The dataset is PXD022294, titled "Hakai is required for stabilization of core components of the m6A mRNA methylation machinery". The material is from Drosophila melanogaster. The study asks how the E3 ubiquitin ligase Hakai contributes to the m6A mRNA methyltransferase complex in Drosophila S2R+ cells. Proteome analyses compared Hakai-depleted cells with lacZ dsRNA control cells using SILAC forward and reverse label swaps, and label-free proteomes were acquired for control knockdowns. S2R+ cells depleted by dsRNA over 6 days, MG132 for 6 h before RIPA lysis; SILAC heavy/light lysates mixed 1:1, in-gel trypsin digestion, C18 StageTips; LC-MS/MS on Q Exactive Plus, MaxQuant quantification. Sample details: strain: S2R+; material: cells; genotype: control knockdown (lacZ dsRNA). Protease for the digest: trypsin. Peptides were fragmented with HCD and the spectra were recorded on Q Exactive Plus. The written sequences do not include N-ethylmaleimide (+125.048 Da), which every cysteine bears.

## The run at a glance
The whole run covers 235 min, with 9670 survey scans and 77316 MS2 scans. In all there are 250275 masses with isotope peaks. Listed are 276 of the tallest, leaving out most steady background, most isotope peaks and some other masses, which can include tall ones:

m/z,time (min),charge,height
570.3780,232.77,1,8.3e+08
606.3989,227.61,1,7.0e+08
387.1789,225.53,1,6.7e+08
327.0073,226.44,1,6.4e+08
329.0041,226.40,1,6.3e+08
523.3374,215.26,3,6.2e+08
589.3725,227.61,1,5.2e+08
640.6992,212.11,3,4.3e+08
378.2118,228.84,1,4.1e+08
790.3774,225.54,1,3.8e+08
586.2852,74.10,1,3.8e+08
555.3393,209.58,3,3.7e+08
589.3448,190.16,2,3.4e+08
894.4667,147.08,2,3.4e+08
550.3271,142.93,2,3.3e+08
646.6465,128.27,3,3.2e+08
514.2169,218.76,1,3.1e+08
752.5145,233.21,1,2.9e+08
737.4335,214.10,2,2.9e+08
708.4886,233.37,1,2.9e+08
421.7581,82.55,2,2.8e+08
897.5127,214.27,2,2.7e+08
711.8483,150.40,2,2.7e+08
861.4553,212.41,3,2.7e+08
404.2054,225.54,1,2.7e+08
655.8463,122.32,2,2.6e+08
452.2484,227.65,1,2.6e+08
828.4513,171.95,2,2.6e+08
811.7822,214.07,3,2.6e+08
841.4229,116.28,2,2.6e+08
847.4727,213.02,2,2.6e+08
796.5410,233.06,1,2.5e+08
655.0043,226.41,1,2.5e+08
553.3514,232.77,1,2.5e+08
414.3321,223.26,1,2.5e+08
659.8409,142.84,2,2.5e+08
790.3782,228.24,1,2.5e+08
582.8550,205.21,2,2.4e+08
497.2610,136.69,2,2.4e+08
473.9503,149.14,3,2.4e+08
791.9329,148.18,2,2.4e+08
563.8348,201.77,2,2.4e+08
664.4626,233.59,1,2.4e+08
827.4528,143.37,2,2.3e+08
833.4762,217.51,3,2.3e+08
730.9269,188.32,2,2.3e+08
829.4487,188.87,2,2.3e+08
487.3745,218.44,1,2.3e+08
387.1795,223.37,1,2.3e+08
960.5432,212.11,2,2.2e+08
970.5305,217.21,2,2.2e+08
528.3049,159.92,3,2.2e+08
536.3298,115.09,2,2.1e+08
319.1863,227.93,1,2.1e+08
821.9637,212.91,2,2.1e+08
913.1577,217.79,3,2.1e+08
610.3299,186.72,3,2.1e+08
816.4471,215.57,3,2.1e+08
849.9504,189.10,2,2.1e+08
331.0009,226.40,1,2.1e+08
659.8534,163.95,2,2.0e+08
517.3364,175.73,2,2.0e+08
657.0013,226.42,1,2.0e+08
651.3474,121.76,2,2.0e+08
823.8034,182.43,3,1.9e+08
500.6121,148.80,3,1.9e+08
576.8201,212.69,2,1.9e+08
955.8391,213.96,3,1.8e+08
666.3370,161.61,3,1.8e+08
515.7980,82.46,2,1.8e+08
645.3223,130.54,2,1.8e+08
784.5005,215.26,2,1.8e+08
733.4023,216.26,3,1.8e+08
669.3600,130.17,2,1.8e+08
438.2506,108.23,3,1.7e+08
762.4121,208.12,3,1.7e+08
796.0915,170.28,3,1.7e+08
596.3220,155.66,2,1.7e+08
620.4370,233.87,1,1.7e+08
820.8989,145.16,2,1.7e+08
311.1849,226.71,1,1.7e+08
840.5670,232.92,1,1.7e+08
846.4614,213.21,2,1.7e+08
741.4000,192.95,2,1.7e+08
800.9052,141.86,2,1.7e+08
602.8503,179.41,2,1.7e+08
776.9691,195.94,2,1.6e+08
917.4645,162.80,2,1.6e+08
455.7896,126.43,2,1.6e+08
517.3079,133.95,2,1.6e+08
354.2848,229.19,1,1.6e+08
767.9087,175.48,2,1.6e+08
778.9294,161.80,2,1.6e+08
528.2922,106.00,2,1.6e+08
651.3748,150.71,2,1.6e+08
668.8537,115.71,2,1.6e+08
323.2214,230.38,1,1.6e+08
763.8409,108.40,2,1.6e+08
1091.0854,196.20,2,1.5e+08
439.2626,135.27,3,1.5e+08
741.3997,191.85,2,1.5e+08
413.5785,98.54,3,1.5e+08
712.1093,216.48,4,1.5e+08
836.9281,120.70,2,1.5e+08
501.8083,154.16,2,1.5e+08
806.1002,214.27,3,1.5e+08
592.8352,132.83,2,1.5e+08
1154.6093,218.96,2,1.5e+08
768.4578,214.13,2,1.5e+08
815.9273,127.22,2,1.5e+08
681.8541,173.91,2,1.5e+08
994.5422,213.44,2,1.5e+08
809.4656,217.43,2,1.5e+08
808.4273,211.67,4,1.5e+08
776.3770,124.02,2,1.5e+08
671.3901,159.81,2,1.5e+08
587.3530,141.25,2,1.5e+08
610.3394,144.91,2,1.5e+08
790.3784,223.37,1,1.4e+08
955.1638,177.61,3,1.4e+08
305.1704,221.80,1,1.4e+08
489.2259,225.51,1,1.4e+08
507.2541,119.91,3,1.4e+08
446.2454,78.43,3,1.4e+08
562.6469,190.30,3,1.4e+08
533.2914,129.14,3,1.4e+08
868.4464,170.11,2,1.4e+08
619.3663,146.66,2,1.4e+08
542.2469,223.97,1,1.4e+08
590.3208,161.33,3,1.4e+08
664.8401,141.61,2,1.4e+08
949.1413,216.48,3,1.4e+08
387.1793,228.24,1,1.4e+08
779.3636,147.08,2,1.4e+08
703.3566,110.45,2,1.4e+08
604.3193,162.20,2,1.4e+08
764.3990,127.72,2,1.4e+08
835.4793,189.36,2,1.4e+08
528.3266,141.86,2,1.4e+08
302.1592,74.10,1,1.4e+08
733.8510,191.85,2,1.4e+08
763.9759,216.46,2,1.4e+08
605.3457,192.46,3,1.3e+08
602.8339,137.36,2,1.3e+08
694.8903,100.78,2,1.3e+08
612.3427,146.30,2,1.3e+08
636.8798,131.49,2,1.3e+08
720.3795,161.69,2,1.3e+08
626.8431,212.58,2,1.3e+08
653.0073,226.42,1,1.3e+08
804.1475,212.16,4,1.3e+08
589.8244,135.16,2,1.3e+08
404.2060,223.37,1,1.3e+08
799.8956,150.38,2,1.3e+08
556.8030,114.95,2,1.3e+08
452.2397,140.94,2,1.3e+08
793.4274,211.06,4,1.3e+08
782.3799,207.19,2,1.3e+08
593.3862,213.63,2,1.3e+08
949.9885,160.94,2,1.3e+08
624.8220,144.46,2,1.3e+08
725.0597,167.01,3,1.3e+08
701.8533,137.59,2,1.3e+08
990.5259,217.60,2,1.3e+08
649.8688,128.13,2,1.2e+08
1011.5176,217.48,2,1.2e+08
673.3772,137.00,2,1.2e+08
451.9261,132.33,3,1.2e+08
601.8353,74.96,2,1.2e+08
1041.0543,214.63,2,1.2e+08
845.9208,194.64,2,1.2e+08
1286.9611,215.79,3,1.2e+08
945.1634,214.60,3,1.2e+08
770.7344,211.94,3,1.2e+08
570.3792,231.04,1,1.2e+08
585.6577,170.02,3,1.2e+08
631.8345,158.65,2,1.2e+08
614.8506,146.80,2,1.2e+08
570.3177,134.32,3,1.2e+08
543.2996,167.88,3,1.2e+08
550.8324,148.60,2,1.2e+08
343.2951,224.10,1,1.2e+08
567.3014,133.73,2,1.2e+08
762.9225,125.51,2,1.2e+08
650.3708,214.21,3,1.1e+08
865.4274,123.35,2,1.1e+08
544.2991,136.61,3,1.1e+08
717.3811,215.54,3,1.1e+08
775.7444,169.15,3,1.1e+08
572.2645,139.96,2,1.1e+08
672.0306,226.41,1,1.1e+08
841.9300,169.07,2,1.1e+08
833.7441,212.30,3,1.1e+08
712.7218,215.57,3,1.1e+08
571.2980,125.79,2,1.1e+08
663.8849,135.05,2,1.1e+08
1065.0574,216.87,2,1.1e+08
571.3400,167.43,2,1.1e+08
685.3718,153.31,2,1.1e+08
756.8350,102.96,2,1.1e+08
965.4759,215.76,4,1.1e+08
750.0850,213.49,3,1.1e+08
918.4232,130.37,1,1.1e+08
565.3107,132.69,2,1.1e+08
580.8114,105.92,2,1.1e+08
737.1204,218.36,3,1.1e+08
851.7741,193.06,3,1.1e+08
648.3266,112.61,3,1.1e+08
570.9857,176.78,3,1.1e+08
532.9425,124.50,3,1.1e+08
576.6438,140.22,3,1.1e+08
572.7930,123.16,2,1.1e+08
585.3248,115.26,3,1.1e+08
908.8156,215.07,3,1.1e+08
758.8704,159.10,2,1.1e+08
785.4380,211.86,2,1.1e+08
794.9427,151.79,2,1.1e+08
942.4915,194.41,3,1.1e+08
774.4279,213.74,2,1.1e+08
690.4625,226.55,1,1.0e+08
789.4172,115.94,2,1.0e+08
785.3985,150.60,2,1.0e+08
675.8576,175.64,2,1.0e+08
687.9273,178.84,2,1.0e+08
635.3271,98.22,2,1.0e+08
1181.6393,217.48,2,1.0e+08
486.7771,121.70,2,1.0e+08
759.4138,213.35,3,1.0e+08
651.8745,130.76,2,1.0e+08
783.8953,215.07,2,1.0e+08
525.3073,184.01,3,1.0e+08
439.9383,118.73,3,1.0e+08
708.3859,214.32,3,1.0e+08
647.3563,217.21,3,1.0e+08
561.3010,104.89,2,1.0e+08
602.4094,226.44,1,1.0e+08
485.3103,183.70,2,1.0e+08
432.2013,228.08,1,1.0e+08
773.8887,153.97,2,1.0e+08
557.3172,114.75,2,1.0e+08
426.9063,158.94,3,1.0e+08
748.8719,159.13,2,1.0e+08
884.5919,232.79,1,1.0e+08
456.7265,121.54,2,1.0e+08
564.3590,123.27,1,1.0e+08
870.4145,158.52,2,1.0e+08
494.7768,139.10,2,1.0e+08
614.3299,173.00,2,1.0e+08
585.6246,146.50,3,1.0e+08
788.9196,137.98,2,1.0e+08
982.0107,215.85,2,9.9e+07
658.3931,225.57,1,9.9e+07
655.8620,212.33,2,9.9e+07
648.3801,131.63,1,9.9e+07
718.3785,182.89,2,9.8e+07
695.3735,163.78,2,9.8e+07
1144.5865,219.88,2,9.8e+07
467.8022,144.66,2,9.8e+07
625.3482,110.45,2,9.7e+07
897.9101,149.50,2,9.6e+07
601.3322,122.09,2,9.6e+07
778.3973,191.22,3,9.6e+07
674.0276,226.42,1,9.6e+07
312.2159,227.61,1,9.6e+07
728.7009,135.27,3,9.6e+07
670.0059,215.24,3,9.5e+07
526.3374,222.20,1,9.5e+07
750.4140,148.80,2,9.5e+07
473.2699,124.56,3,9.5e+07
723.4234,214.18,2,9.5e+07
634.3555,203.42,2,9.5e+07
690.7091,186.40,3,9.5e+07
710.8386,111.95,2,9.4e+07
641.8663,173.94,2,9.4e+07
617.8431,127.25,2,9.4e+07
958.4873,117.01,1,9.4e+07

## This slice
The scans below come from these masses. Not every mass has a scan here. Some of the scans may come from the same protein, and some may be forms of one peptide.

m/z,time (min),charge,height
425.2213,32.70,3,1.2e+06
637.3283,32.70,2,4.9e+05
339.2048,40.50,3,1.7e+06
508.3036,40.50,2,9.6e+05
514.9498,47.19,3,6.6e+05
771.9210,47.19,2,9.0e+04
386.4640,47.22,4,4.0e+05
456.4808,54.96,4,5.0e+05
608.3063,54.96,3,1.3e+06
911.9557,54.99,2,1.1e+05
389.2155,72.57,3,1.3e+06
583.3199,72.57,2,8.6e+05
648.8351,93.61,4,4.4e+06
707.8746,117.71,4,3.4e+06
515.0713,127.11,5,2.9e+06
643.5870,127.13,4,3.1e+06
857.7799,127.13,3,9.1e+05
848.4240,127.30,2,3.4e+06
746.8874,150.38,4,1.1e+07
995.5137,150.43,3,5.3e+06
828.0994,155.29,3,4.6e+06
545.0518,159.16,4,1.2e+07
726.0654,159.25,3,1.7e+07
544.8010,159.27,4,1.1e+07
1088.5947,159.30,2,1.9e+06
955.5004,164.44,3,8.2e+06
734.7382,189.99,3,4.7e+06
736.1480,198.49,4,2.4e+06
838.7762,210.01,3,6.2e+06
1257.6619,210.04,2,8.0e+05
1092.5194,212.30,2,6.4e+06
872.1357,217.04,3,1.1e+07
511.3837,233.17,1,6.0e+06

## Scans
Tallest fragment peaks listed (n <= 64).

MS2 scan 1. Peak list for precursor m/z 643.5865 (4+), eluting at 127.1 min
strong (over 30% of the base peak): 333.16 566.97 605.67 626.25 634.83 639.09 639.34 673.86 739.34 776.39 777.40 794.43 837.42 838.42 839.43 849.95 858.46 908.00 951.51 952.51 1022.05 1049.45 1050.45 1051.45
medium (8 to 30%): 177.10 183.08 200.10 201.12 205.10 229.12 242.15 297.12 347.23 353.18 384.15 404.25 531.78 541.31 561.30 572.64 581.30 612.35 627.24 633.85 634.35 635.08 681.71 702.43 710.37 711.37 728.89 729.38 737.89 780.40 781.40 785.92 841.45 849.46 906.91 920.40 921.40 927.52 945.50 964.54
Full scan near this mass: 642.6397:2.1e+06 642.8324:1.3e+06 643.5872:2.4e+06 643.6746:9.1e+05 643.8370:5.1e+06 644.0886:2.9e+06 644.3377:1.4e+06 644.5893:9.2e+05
Proposed sequence: QANSQDLVQLQHLQQDLAHKEK (prob. 0.99)
Peak labels: b2-NH3 183.08 | b2 200.10 | DL-CO internal 201.12 | DL internal 229.12 | QL internal 242.15 | b3-NH3 297.12 | b4-NH3 384.15 | y3 404.25 | y4 541.31 | y14+++ 572.64 | y15+++ 605.67 | y5 612.35 | b6-H2O 626.25 | b6-NH3 627.24 | p-H2O++++ 639.09 | p-NH3++++ 639.34 | y11++ 673.86 | y17+++ 681.71 | y12-H2O++ 728.89 | b13-H2O++ 729.38 | y12++ 737.89 | b7-H2O 739.34 | y13-NH3++ 785.92 | y13++ 794.43 | y14-H2O++ 849.46 | y14-NH3++ 849.95 | y14++ 858.46 | y15++ 908.00 | y16++ 964.54 | y17++ 1022.05

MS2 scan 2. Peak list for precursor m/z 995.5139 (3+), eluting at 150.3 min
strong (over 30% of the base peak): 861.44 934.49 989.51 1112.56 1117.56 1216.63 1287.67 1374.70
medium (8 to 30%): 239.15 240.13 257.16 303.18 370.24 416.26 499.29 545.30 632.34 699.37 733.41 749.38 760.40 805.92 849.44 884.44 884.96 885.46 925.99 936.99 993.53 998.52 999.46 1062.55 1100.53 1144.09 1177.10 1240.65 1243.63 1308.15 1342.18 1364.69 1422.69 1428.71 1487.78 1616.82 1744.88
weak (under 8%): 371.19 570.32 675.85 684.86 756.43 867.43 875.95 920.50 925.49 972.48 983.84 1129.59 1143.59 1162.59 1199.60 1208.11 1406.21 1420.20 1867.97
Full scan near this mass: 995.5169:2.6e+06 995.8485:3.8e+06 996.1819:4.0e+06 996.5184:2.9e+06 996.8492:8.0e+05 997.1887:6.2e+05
Proposed sequence: KQLEAENADLKQELSAVQQTQSELQR (prob. 0.99)
Peak labels: b2-H2O 239.15 | b2-NH3 240.13 | b2 257.16 | y2 303.18 | b3 370.24 | QLE internal 371.19 | y3 416.26 | b4 499.29 | y4 545.30 | b5 570.32 | y5 632.34 | b12-H2O++ 675.85 | b12++ 684.86 | b6 699.37 | b13++ 749.38 | y6 760.40 | b14++ 805.92 | b15++ 849.44 | y7 861.44 | b16-H2O++ 875.95 | b8 884.44 | b16++ 884.96 | b16++ isotope 885.46 | b17-H2O++ 925.49 | b17-NH3++ 925.99 | b17++ 934.49 | y16++ 936.99 | y8-NH3 972.48 | y8 989.51 | y17++ 993.53 | b18++ 998.52 | b19++ 1062.55 | y9-NH3 1100.53 | b10 1112.56 | y9 1117.56 | y20++ 1143.59 | y20++ isotope 1144.09 | b21++ 1177.10 | y10-NH3 1199.60 | y21++ 1208.11 | y10 1216.63 | b11 1240.65 | y22++ 1243.63 | y11 1287.67 | y23++ 1308.15 | y24++ 1364.69 | y12 1374.70 | y25-NH3++ 1420.20 | y25++ 1428.71 | y13 1487.78 | y14 1616.82 | y15 1744.88 | b17 1867.97

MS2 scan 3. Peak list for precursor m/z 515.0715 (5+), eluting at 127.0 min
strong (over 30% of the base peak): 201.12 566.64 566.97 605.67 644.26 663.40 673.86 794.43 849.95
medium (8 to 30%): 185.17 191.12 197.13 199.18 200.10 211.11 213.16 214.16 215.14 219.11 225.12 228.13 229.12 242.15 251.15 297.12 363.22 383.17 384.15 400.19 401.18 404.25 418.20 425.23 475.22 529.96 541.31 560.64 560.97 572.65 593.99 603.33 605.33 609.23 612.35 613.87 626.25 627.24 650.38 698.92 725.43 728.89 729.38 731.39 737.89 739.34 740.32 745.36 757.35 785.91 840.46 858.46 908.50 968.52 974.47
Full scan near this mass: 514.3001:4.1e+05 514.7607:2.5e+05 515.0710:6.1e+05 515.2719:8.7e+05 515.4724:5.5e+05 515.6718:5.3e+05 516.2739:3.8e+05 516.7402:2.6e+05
The same neutral mass as scan 1, at another charge and at about the same time. The peaks in common include that scan's y4, y5, y11++, y12++, y13++, y14++, y14+++ and y15+++.
Proposed sequence: QANSQDLVQLQHLQQDLAHKEK (prob. 0.99)
Peak labels: LV-CO internal 185.17 | b2 200.10 | DL-CO internal 201.12 | LV internal 213.16 | QL-CO internal 214.16 | VQ internal 228.13 | DL internal 229.12 | QL internal 242.15 | HL internal 251.15 | b3-NH3 297.12 | y6++ 363.22 | b4-H2O 383.17 | b4-NH3 384.15 | b4 401.18 | y3 404.25 | y13+++ 529.96 | y4 541.31 | y14+++ 572.65 | y10++ 605.33 | y15+++ 605.67 | y5 612.35 | b6-H2O 626.25 | b6-NH3 627.24 | b6 644.26 | y11++ 673.86 | y6 725.43 | y12-H2O++ 728.89 | b13-H2O++ 729.38 | y12++ 737.89 | b7-H2O 739.34 | b7-NH3 740.32 | b7 757.35 | y13++ 794.43 | y7 840.46 | y14-NH3++ 849.95 | y14++ 858.46 | y8 968.52

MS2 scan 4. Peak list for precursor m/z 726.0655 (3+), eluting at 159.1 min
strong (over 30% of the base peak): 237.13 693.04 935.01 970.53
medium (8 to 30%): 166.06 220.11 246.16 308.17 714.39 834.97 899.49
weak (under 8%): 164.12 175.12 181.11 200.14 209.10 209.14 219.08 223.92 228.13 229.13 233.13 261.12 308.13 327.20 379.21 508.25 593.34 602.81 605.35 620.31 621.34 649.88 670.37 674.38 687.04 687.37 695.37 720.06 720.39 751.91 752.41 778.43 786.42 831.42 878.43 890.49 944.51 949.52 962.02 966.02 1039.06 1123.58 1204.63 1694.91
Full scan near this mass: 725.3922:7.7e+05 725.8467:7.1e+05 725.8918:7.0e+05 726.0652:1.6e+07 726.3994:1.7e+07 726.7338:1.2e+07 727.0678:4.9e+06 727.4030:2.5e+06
Proposed sequence: VHAAELQELRQNLSVLEAR (prob. 0.99)
Peak labels: y1 175.12 | HA-CO internal 181.11 | NL-CO internal 200.14 | HA internal 209.10 | a2 209.14 | NL internal 228.13 | y2-NH3 229.13 | b2 237.13 | y2 246.16 | b3 308.17 | b4 379.21 | b5 508.25 | y10++ 593.34 | b6 621.34 | y11++ 649.88 | y6 674.38 | y18+++ 693.04 | b12++ 695.37 | p-H2O+++ 720.06 | p-NH3+++ 720.39 | b13++ 751.91 | b13++ isotope 752.41 | y13++ 778.43 | b14-H2O++ 786.42 | y14++ 834.97 | b8 878.43 | y15-H2O++ 890.49 | y15++ 899.49 | y16++ 935.01 | y17-NH3++ 962.02 | b17++ 966.02 | y17++ 970.53 | y18++ 1039.06

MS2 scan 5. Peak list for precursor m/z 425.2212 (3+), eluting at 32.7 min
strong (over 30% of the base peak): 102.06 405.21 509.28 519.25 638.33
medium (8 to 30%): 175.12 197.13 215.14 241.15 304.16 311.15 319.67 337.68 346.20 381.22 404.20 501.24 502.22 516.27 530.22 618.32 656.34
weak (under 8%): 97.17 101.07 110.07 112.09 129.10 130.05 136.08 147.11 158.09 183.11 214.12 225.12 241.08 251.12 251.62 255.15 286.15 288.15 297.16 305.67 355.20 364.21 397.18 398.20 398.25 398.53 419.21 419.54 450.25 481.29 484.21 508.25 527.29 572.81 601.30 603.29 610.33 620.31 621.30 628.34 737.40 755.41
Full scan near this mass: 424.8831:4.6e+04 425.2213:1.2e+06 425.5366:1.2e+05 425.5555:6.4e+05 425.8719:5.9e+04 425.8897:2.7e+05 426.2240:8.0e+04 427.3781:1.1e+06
Proposed sequence: ELRQEVNTER (prob. 0.99)
Peak labels: imm(Q) 101.07 | a1 102.06 | imm(R-NH3) 112.09 | y1-NH3 158.09 | y1 175.12 | VN internal 214.12 | a2 215.14 | b2-H2O 225.12 | y4-H2O++ 251.12 | y4-NH3++ 251.62 | b4-H2O++ 255.15 | y2-H2O 286.15 | y2 304.16 | b5-H2O++ 319.67 | b3-H2O 381.22 | LRQ internal 398.25 | y3 405.21 | y4-H2O 501.24 | y4-NH3 502.22 | b4-H2O 509.28 | y8++ 516.27 | y4 519.25 | b4 527.29 | y9++ 572.81 | y5-NH3 601.30 | y5 618.32 | a5 628.34 | b5-H2O 638.33 | b5 656.34 | b6-H2O 737.40 | b6 755.41

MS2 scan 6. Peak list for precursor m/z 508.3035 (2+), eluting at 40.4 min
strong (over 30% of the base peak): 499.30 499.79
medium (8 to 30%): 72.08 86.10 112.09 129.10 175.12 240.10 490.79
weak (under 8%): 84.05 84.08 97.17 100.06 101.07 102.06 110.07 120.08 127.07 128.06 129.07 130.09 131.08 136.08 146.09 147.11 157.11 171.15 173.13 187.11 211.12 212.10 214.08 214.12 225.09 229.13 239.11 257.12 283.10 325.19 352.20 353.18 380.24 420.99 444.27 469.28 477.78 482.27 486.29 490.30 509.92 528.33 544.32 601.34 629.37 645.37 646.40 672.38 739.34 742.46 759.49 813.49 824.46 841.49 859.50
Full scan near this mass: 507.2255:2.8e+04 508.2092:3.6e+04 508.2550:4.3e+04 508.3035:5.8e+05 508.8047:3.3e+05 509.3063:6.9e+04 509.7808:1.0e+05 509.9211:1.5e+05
Proposed sequence: QQLTTLRR (prob. 0.95)
Peak labels: imm(Q-NH3) 84.05 | imm(L/I) 86.10 | a1 101.07 | imm(R-NH3) 112.09 | y1-H2O 157.11 | y1 175.12 | a2 229.13 | b2-H2O 239.11 | b2-NH3 240.10 | b2 257.12 | b3-H2O 352.20 | b3-NH3 353.18 | y6++ 380.24 | y7++ 444.27 | p-H2O++ 499.30 | p-NH3++ 499.79 | y4-NH3 528.33 | y5-NH3 629.37 | y5 646.40 | y6-NH3 742.46 | y6 759.49 | a7 813.49 | b7-NH3 824.46 | b7 841.49

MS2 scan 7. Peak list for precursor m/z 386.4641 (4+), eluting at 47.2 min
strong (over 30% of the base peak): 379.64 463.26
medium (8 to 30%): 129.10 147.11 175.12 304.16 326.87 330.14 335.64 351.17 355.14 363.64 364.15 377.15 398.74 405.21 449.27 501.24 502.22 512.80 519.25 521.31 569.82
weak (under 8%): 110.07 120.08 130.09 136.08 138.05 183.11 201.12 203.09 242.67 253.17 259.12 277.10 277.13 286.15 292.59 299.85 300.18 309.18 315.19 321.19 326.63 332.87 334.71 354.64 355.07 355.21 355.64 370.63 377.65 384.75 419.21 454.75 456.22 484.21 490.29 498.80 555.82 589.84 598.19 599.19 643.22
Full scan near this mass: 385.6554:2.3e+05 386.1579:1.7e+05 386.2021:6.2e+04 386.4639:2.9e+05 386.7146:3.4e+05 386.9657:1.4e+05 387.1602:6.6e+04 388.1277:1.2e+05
Compared with scan 5, this peptide measures about 269.19 Da heavier. Shared peaks include scan 5's y1, y2, y3 and y4.
Proposed sequence: LRELRQEVNTER (prob. 0.99)
Peak labels: y1 175.12 | b2-NH3 253.17 | y2-H2O 286.15 | y2 304.16 | b7+++ 309.18 | b5++ 334.71 | b6++ 398.74 | y3 405.21 | b7-NH3++ 454.75 | b7++ 463.26 | y4-H2O 501.24 | y4-NH3 502.22 | b8++ 512.80 | y4 519.25 | b9++ 569.82

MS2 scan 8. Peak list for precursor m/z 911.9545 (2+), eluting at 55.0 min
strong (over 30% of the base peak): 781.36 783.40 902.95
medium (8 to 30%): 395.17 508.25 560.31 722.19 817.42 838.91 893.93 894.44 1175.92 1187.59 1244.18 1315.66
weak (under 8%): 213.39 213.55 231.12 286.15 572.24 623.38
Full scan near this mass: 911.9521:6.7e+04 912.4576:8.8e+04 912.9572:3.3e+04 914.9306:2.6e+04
Proposed sequence: EQHLQQELQEQREK (prob. 0.99)
Peak labels: RE internal 286.15 | b3 395.17 | b4 508.25 | y4 560.31 | y12++ 783.40 | y6 817.42 | b13++ 838.91 | p-H2O++ 902.95 | y9 1187.59 | y10 1315.66

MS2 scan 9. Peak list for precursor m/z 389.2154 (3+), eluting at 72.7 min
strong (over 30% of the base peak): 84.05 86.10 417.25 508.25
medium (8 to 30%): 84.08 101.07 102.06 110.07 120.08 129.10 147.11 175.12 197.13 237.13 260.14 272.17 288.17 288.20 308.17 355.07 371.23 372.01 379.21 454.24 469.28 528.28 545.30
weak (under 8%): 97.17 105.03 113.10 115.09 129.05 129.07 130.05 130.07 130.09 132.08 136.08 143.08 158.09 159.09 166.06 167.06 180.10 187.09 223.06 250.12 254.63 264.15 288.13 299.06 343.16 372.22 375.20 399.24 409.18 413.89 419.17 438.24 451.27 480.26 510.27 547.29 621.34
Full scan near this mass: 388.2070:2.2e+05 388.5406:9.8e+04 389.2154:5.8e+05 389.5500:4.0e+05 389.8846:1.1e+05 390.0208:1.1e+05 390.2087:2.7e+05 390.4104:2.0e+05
Compared with scan 4, this peptide measures about 1010.55 Da lighter. The peaks in common include scan 4's b2, b3, b4, b5, b6 and y1.
Proposed sequence: VHAAELQELR (prob. 0.99)
Peak labels: imm(E-H2O) 84.05 | imm(L/I) 86.10 | imm(Q) 101.07 | imm(E) 102.06 | imm(H) 110.07 | AA-CO internal 115.09 | AA internal 143.08 | y1-NH3 158.09 | y1 175.12 | b2 237.13 | b5++ 254.63 | y4-H2O++ 264.15 | y2 288.20 | b3 308.17 | b7++ 375.20 | b4 379.21 | y3-H2O 399.24 | HAAE internal 409.18 | y3 417.25 | a5 480.26 | b5 508.25 | y4-NH3 528.28 | y4 545.30 | b6 621.34

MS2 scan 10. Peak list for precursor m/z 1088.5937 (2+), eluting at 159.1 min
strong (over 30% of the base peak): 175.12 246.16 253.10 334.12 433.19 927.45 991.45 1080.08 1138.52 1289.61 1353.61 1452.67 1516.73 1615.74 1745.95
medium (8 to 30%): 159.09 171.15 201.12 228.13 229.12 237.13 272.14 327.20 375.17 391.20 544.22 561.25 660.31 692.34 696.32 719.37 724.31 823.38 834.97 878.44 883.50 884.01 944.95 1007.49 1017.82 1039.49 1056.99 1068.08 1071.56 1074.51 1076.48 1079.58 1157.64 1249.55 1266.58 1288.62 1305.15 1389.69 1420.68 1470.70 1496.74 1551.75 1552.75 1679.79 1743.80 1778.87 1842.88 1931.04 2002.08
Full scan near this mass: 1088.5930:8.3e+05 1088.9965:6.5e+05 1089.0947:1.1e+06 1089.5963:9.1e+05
Same neutral mass as scan 4, at another charge and at about the same time. Recurring here: that scan's b2, b8, y1, y2 and y14++.
Proposed sequence: VHAAELQELRQNLSVLEAR (prob. 0.90)
Peak labels: y1 175.12 | b2 237.13 | y2 246.16 | y14++ 834.97 | b8 878.44 | y8-H2O 883.50 | p-H2O++ 1079.58 | p-NH3++ 1080.08 | b17 1931.04 | b18 2002.08
Another precursor seems to contribute: WM(ox)VQYVSQFPSDQEM(ox)IR (2+), giving b2 334.12 | b3 433.19 | b4 561.25 | y5 692.34 | b5 724.31 | b6 823.38 | y8 991.45 | y9 1138.52 | y10 1266.58 | y11 1353.61 | y12 1452.67 | y13 1615.74 | y14 1743.80 | y15 1842.88

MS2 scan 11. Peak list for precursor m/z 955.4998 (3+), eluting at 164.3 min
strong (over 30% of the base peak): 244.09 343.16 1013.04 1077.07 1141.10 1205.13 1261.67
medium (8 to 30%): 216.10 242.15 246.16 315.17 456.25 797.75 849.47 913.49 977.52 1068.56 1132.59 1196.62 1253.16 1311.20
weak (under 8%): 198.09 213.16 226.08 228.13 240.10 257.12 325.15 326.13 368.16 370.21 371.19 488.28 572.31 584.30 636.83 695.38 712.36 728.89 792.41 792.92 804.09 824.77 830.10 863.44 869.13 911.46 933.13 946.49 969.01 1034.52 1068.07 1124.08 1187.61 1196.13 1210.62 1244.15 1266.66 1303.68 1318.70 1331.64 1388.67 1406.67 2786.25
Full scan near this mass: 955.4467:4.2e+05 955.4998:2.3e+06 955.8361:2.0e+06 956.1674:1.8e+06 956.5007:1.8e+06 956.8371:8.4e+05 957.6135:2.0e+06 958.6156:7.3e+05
Proposed sequence: NEVIQQQAQQLQALELQREELEAR (prob. 0.99)
Peak labels: VI internal 213.16 | a2 216.10 | b2-H2O 226.08 | IQ internal 242.15 | b2 244.09 | y2 246.16 | QQ internal 257.12 | a3 315.17 | b3-H2O 325.15 | b3-NH3 326.13 | b3 343.16 | IQQ internal 370.21 | ELQ internal 371.19 | b4 456.25 | y4 488.28 | y9++ 572.31 | b5 584.30 | y10++ 636.83 | b6 712.36 | y12++ 728.89 | y13++ 792.92 | y14++ 849.47 | b8 911.46 | y15++ 913.49 | y16-NH3++ 969.01 | y16++ 977.52 | y17++ 1013.04 | y18-H2O++ 1068.07 | y18-NH3++ 1068.56 | y18++ 1077.07 | y19-NH3++ 1132.59 | y19++ 1141.10 | y20-H2O++ 1196.13 | y20-NH3++ 1196.62 | y20++ 1205.13 | y21-NH3++ 1253.16 | y21++ 1261.67 | y22++ 1311.20

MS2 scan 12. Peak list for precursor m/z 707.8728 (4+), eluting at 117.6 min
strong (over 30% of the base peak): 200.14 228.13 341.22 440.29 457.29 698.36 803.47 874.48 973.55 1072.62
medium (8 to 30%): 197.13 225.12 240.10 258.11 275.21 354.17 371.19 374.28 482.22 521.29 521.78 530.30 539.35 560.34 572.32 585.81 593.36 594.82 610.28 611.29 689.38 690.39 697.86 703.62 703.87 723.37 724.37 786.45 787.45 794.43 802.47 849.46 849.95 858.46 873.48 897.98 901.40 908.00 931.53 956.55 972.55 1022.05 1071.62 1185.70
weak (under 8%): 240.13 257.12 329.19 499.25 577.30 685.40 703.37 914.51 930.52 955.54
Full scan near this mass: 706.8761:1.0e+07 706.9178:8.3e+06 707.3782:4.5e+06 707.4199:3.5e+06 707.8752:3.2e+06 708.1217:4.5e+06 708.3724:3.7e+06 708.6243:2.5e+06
Relative to scan 3, this peptide measures about 257.14 Da heavier. Recurring here: that scan's y13++ and y14++. Moved by the same mass: scan 3's b6 to 901.40 (b8 here).
Proposed sequence: EKQANSQDLVQLQHLQQDLAHKEK (prob. 0.60)
Peak labels: b2-H2O 240.13 | p-H2O++++ 703.37 | p-NH3++++ 703.62 | p-NH3++++ isotope 703.87 | y13++ 794.43 | y14-H2O++ 849.46 | y14-NH3++ 849.95 | y14++ 858.46 | b8 901.40 | y15++ 908.00 | y16-H2O++ 955.54 | y17++ 1022.05

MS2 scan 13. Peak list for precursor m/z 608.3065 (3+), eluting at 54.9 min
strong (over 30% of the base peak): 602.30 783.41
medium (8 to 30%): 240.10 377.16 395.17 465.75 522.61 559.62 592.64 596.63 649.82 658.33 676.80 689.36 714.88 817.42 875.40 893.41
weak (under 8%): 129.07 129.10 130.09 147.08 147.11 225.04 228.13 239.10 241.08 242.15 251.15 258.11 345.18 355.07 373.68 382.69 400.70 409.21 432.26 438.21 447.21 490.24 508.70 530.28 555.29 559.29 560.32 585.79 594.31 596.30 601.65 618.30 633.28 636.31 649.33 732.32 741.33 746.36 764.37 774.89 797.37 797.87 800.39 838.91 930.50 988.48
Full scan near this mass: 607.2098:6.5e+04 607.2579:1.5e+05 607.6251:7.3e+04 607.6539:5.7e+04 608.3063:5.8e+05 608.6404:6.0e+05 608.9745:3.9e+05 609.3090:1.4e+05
Same neutral mass as scan 8, at another charge and at about the same time. The peaks in common include that scan's b3, b13++, y4, y6 and y12++.
Proposed sequence: EQHLQQELQEQREK (prob. 0.99)
Peak labels: y1-H2O 129.10 | y1-NH3 130.09 | y1 147.11 | b2-H2O 240.10 | b2-NH3 241.08 | LQ internal 242.15 | HL internal 251.15 | b2 258.11 | y5++ 345.18 | b6-H2O++ 373.68 | b3-H2O 377.16 | b6++ 382.69 | b3 395.17 | y6-NH3++ 400.70 | y6++ 409.21 | y3 432.26 | b7-H2O++ 438.21 | b7++ 447.21 | y7++ 465.75 | b4-H2O 490.24 | y12+++ 522.61 | y8++ 530.28 | y4 560.32 | y9-NH3++ 585.79 | y9++ 594.31 | p-H2O+++ 602.30 | b5-H2O 618.30 | b5 636.31 | y10-H2O++ 649.33 | y10-NH3++ 649.82 | y10++ 658.33 | y5 689.36 | y11++ 714.88 | b6-H2O 746.36 | b6 764.37 | y12-NH3++ 774.89 | y12++ 783.41 | y6-NH3 800.39 | y6 817.42 | b13++ 838.91 | b7-H2O 875.40 | b7 893.41 | y7 930.50 | b8-H2O 988.48

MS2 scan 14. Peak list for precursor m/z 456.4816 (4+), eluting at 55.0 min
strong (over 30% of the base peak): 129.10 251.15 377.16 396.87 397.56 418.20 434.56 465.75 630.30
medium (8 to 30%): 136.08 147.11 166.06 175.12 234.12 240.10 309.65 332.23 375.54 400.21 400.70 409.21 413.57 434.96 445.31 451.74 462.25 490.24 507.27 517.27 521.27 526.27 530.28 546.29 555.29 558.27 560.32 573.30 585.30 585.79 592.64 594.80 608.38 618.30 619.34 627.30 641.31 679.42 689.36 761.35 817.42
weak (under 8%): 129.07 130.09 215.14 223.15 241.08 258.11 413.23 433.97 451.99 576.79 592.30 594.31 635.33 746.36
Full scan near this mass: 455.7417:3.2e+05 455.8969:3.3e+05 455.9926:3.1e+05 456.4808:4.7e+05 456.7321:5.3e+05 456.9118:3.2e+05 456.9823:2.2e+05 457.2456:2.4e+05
Same neutral mass as scan 13, in a different charge state and at about the same time. Recurring here: scan 13's y1, y4, y5, y6, y6++, y7++, y8++ and y9++.
Proposed sequence: EQHLQQELQEQREK (prob. 0.99)
Peak labels: y1-H2O 129.10 | y1-NH3 130.09 | y1 147.11 | b2-H2O 240.10 | b2-NH3 241.08 | b2 258.11 | b5-H2O++ 309.65 | b3-H2O 377.16 | y6-H2O++ 400.21 | y6-NH3++ 400.70 | y6++ 409.21 | y7++ 465.75 | b4-H2O 490.24 | QHLQ internal 507.27 | y8-H2O++ 521.27 | y8++ 530.28 | y4 560.32 | y9-H2O++ 585.30 | y9-NH3++ 585.79 | y9++ 594.31 | b5-H2O 618.30 | y5 689.36 | b6-H2O 746.36 | y6 817.42
Another precursor seems to contribute: MKETAEAYLGKK (3+), giving y3 332.23 | y4 445.31 | y5 608.38 | y6 679.42 | b7 761.35

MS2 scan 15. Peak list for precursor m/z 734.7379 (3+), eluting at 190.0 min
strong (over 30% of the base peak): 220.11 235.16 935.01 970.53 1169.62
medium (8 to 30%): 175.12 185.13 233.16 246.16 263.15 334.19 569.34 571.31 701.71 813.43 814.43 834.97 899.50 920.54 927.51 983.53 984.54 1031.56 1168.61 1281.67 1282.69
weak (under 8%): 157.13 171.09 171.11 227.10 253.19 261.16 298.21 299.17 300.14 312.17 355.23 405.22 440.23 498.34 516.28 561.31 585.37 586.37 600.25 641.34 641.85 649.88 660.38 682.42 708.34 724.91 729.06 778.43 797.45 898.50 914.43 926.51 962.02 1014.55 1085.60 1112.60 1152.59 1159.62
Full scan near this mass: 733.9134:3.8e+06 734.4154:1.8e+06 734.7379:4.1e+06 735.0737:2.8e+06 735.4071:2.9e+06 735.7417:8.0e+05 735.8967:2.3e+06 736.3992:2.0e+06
Proposed sequence: (+26)-VHAAELQELRQNLSVLEAR (prob. 0.35)
Peak labels: y1 175.12 | a2 235.16 | y2 246.16 | b2 263.15 | b3 334.19 | b4 405.22 | y5-H2O 569.34 | y11++ 649.88 | p-NH3+++ 729.06 | y13++ 778.43 | y14++ 834.97 | y15++ 899.50 | y16++ 935.01 | y17-NH3++ 962.02 | y17++ 970.53 | b18++ 1014.55

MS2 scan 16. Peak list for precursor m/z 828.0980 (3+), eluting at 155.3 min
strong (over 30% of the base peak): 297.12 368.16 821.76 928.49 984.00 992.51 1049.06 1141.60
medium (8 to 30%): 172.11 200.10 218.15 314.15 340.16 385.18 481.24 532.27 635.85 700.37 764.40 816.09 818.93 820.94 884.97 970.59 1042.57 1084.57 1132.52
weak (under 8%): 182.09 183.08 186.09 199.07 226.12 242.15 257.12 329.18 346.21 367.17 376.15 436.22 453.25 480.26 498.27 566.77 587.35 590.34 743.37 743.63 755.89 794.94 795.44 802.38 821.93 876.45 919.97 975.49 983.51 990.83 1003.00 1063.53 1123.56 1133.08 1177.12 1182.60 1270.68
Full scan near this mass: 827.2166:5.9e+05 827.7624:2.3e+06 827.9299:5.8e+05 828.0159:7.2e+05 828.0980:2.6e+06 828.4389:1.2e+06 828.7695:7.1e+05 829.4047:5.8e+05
Proposed sequence: QANALQSQLQEAQQRAEQLQAK picked at isotope +1 (prob. 0.99)
Peak labels: a2 172.11 | b2-H2O 182.09 | b2-NH3 183.08 | AN internal 186.09 | b2 200.10 | y2 218.15 | LQ internal 242.15 | QQ internal 257.12 | b3-NH3 297.12 | b3 314.15 | y3-NH3 329.18 | y3 346.21 | b4-H2O 367.17 | b4-NH3 368.16 | b4 385.18 | b5-H2O 480.26 | b5-NH3 481.24 | b5 498.27 | y5 587.35 | y11++ 635.85 | y12++ 700.37 | y13-NH3++ 755.89 | y13++ 764.40 | y14++ 820.94 | p-H2O+++ 821.76 | y15-NH3++ 876.45 | y15++ 884.97 | y16-NH3++ 919.97 | y16++ 928.49 | y17-H2O++ 983.51 | y17-NH3++ 984.00 | y17++ 992.51 | b18-H2O++ 1003.00 | y18++ 1049.06 | y19++ 1084.57 | b20-H2O++ 1123.56 | y20-NH3++ 1133.08 | y20++ 1141.60 | y21++ 1177.12 | y11 1270.68

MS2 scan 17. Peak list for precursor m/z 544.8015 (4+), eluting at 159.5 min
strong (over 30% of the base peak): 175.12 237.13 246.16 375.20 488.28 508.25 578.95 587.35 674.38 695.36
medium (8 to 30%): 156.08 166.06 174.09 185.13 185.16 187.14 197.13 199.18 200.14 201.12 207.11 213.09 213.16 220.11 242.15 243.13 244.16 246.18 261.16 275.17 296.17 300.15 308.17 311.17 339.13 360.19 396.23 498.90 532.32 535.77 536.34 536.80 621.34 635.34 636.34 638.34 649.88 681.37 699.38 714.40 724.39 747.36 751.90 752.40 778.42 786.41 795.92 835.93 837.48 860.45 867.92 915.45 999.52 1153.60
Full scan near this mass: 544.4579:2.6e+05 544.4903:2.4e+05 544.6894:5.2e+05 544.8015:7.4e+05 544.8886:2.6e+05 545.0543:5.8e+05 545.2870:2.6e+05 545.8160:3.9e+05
Same neutral mass as scan 4, in a different charge state and at about the same time. Shared peaks include that scan's b3, b5, b6, b12++, y1, y2, y6 and y11++.
Proposed sequence: VHAAELQELRQNLSVLEAR (prob. 0.99)
Peak labels: y1 175.12 | VL-CO internal 185.16 | LS internal 201.12 | VL internal 213.16 | b2 237.13 | LQ internal 242.15 | EL internal 243.13 | y2 246.16 | b3 308.17 | b6++ 311.17 | y3 375.20 | y4 488.28 | b5 508.25 | y5 587.35 | b6 621.34 | b11++ 638.34 | y11++ 649.88 | y6 674.38 | b12++ 695.36 | y12++ 714.40 | b14-H2O++ 786.41

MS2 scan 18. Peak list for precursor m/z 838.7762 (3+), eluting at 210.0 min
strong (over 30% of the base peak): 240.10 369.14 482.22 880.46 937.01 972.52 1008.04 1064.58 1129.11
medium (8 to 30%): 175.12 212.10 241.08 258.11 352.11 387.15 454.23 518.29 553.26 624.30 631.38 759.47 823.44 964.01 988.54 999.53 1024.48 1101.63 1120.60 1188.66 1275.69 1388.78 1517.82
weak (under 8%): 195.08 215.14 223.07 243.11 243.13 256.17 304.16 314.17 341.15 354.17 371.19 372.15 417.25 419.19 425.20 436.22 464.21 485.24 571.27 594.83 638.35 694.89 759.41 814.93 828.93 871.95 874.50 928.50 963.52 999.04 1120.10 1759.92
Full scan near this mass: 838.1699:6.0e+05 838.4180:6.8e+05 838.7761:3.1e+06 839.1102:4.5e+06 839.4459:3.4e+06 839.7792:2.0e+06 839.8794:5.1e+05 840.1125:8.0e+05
Proposed sequence: EQELAALNQELSSLNDKLTLER (prob. 0.99)
Peak labels: y1 175.12 | LT internal 215.14 | b2-H2O 240.10 | b2-NH3 241.08 | NQ internal 243.11 | EL internal 243.13 | LAA internal 256.17 | b2 258.11 | y2 304.16 | ELA internal 314.17 | b3-H2O 369.14 | QEL internal 371.19 | NQE internal 372.15 | b3 387.15 | y3 417.25 | b4-H2O 482.22 | LNQE internal 485.24 | y4 518.29 | b5-H2O 553.26 | b5 571.27 | y10++ 594.83 | b6-H2O 624.30 | y5 631.38 | y11++ 638.35 | y12++ 694.89 | y13++ 759.41 | y6 759.47 | y14-NH3++ 814.93 | y14++ 823.44 | y15-NH3++ 871.95 | y7 874.50 | y15++ 880.46 | y16-NH3++ 928.50 | y16++ 937.01 | y17-H2O++ 963.52 | y17-NH3++ 964.01 | y17++ 972.52 | y8 988.54 | y18-H2O++ 999.04 | y18-NH3++ 999.53 | y18++ 1008.04 | y19++ 1064.58 | y9 1101.63 | y20-H2O++ 1120.10 | y20-NH3++ 1120.60 | y20++ 1129.11 | y10 1188.66 | y11 1275.69 | y12 1388.78 | y13 1517.82 | y15 1759.92

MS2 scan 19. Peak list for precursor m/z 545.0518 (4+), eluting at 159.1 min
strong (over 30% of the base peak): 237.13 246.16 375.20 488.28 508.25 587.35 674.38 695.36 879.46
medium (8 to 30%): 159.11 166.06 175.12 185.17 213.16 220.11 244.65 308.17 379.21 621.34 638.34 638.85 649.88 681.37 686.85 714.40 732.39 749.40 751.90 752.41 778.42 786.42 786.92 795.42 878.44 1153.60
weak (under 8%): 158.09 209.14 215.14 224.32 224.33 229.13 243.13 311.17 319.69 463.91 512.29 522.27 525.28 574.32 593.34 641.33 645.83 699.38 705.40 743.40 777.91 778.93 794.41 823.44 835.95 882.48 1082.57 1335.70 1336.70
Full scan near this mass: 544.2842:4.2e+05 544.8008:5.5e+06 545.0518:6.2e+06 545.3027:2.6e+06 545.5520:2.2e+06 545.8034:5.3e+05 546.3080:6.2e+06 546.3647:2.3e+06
Proposed sequence: VHAAELQELRQNLSVLEAR picked at isotope +1 (prob. 0.99)
Peak labels: y1-NH3 158.09 | y1 175.12 | VL-CO internal 185.17 | a2 209.14 | VL internal 213.16 | EL-CO internal 215.14 | y2-NH3 229.13 | b2 237.13 | EL internal 243.13 | y4++ 244.65 | y2 246.16 | b3 308.17 | b6++ 311.17 | y3 375.20 | b4 379.21 | b12+++ 463.91 | y4 488.28 | b5 508.25 | LRQN internal 512.29 | b10++ 574.32 | y5 587.35 | y10++ 593.34 | b6 621.34 | b11++ 638.34 | b11++ isotope 638.85 | y11++ 649.88 | y6 674.38 | b12-NH3++ 686.85 | b12++ 695.36 | y12-H2O++ 705.40 | y12++ 714.40 | b13-NH3++ 743.40 | b7 749.40 | b13++ 751.90 | b13++ isotope 752.41 | b14-H2O++ 786.42 | b14-H2O++ isotope 786.92 | b14++ 795.42 | b15-H2O++ 835.95 | b8 878.44

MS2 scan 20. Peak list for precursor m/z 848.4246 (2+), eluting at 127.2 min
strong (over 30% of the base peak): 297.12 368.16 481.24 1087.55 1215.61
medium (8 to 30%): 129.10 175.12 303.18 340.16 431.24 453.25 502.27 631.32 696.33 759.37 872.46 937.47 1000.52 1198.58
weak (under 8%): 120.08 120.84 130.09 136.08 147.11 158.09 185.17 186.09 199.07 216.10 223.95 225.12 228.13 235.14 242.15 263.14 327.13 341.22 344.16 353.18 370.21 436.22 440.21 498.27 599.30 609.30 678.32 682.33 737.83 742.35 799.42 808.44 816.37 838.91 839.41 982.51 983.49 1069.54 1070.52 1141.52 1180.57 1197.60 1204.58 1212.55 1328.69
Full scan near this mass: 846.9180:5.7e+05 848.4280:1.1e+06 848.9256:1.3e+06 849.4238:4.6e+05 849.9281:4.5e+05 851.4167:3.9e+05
Proposed sequence: (pyro)-QANALQSQLQEAQQR (prob. 0.99)
Peak labels: y1-NH3 158.09 | y1 175.12 | AN internal 186.09 | QS internal 216.10 | LQ internal 242.15 | b3 297.12 | y2 303.18 | a4 340.16 | QSQ internal 344.16 | b4 368.16 | QLQ internal 370.21 | y3 431.24 | a5 453.25 | b5 481.24 | y4 502.27 | y10-H2O++ 599.30 | b6 609.30 | y5 631.32 | b7-H2O 678.32 | b7 696.33 | y6-NH3 742.35 | y6 759.37 | p-H2O++ 839.41 | y7 872.46 | b9 937.47 | y8-H2O 982.51 | y8-NH3 983.49 | y8 1000.52 | y9-H2O 1069.54 | y9-NH3 1070.52 | y9 1087.55 | y10-H2O 1197.60 | y10-NH3 1198.58 | y10 1215.61 | y11 1328.69

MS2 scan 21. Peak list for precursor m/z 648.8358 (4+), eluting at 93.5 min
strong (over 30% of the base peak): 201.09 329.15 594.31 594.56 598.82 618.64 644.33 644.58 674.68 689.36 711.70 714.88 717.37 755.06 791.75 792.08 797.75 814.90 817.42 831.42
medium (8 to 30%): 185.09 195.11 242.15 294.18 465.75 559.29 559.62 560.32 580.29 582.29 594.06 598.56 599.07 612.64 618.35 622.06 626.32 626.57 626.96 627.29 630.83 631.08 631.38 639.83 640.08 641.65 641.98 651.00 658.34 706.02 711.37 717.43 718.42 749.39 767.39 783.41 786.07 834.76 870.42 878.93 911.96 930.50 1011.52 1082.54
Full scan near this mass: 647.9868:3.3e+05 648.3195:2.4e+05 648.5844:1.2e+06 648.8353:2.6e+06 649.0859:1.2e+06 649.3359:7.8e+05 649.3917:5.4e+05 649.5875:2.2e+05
Proposed sequence: AEQLQAKEQHLQQELQEQREK picked at isotope +1 (prob. 0.99)
Peak labels: b2 201.09 | QL internal 242.15 | b3 329.15 | y7++ 465.75 | y4 560.32 | b10++ 582.29 | y9++ 594.31 | y19++++ 598.56 | y19++++ isotope 598.82 | y19++++ 2nd isotope 599.07 | y20++++ 630.83 | y20++++ isotope 631.08 | p-NH3++++ 644.33 | p-NH3++++ isotope 644.58 | y15+++ 651.00 | y10++ 658.34 | y16+++ 674.68 | y5 689.36 | y11++ 714.88 | y17+++ 717.37 | y18+++ 755.06 | y12++ 783.41 | y19+++ 797.75 | y6 817.42 | b14++ 831.42 | y14++ 911.96 | y7 930.50 | y16++ 1011.52

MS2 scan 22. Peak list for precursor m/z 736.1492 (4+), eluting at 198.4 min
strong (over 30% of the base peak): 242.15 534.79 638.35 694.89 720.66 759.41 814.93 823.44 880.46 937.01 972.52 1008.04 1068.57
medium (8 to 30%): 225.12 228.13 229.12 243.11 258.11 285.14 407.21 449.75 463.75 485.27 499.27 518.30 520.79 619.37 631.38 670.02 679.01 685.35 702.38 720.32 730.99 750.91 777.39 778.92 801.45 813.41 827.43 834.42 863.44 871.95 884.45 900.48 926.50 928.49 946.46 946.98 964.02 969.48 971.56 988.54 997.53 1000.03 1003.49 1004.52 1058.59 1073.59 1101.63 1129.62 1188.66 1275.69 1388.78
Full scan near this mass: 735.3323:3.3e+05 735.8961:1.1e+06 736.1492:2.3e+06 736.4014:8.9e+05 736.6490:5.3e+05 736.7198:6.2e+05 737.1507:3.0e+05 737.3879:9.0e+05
Proposed sequence: LQGKEQELAALNQELSSLNDKLTLER picked at isotope +1 (prob. 0.98)
Peak labels: b2-NH3 225.12 | LN internal 228.13 | b2 242.15 | NQ internal 243.11 | EQ internal 258.11 | b7++ 407.21 | b8++ 463.75 | b9++ 499.27 | y4 518.30 | b10++ 534.79 | y5 631.38 | y11++ 638.35 | y12++ 694.89 | y13-NH3++ 750.91 | y13++ 759.41 | b7 813.41 | y14-NH3++ 814.93 | y14++ 823.44 | y15-NH3++ 871.95 | y15++ 880.46 | y24+++ 900.48 | b8 926.50 | y16-NH3++ 928.49 | y16++ 937.01 | y17-NH3++ 964.02 | y17++ 972.52 | y8 988.54 | b9 997.53 | y18++ 1008.04 | b10 1068.57 | y9 1101.63 | y10 1188.66 | y11 1275.69 | y12 1388.78

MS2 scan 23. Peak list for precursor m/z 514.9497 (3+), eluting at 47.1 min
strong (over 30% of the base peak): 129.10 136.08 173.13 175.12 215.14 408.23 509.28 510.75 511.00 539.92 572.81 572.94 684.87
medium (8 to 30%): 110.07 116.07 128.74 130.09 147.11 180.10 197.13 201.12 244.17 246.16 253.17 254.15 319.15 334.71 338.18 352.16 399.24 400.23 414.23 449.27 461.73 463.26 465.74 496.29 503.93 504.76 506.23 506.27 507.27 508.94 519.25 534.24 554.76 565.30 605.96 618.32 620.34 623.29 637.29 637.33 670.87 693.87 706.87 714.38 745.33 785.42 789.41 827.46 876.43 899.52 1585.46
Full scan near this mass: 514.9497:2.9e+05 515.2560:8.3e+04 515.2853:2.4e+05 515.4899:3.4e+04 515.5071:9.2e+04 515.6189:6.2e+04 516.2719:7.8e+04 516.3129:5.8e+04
The same neutral mass as scan 7, at another charge and at about the same time. Recurring here: scan 7's b5++, b7++, y1 and y4.
Proposed sequence: LRELRQEVNTER (prob. 0.99)
Peak labels: y1 175.12 | b2-NH3 253.17 | b5++ 334.71 | b3 399.24 | b7++ 463.26 | p-H2O+++ 508.94 | p-NH3+++ 509.28 | y4 519.25 | y9++ 572.81 | y5 618.32 | b10++ 620.34 | y10++ 637.33 | b11++ 684.87 | y11-NH3++ 706.87

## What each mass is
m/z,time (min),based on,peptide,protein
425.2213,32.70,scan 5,ELRQEVNTER,alt
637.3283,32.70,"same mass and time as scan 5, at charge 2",ELRQEVNTER,alt
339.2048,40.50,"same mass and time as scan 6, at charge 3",QQLTTLRR,alt
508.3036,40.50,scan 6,QQLTTLRR,alt
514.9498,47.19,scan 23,LRELRQEVNTER,alt
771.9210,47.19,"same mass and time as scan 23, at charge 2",LRELRQEVNTER,alt
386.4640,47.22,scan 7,LRELRQEVNTER,alt
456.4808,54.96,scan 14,EQHLQQELQEQREK,alt
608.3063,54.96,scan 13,EQHLQQELQEQREK,alt
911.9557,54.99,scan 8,EQHLQQELQEQREK,alt
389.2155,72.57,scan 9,VHAAELQELR,alt
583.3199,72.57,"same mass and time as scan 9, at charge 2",VHAAELQELR,alt
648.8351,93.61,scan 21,AEQLQAKEQHLQQELQEQREK picked at isotope +1,alt
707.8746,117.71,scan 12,EKQANSQDLVQLQHLQQDLAHKEK (uncertain),"alt, if the peptide is right"
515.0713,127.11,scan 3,QANSQDLVQLQHLQQDLAHKEK,alt
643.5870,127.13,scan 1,QANSQDLVQLQHLQQDLAHKEK,alt
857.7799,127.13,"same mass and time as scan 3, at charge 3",QANSQDLVQLQHLQQDLAHKEK,alt
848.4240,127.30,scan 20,(pyro)-QANALQSQLQEAQQR,alt
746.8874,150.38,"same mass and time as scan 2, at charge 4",KQLEAENADLKQELSAVQQTQSELQR,alt
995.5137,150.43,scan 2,KQLEAENADLKQELSAVQQTQSELQR,alt
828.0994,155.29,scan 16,QANALQSQLQEAQQRAEQLQAK picked at isotope +1,alt
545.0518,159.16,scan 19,VHAAELQELRQNLSVLEAR picked at isotope +1,alt
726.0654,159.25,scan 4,VHAAELQELRQNLSVLEAR,alt
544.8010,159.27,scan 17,VHAAELQELRQNLSVLEAR,alt
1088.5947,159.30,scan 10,VHAAELQELRQNLSVLEAR,alt
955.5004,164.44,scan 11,NEVIQQQAQQLQALELQREELEAR,alt
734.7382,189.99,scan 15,(+26)-VHAAELQELRQNLSVLEAR (only a guess),"alt, if the peptide is right"
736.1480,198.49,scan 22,LQGKEQELAALNQELSSLNDKLTLER picked at isotope +1,alt
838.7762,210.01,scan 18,EQELAALNQELSSLNDKLTLER,alt
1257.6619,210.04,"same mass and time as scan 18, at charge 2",EQELAALNQELSSLNDKLTLER,alt
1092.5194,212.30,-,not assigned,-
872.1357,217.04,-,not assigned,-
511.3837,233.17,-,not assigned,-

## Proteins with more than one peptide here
- Scans 1, 2, 3, 4, 5, 6, 7, 8, 9, 10, 11, 13, 14, 16, 17, 18, 19, 20, 21, 22 and 23: 14 peptides of Aluminum tubes, isoform G (alt, Q960Y8). These scans cover residues 374-385, 399-432, 435-456, 473-496, 508-552 and 612-647 of its 874 residues. Scans 12 and 15 may belong here too.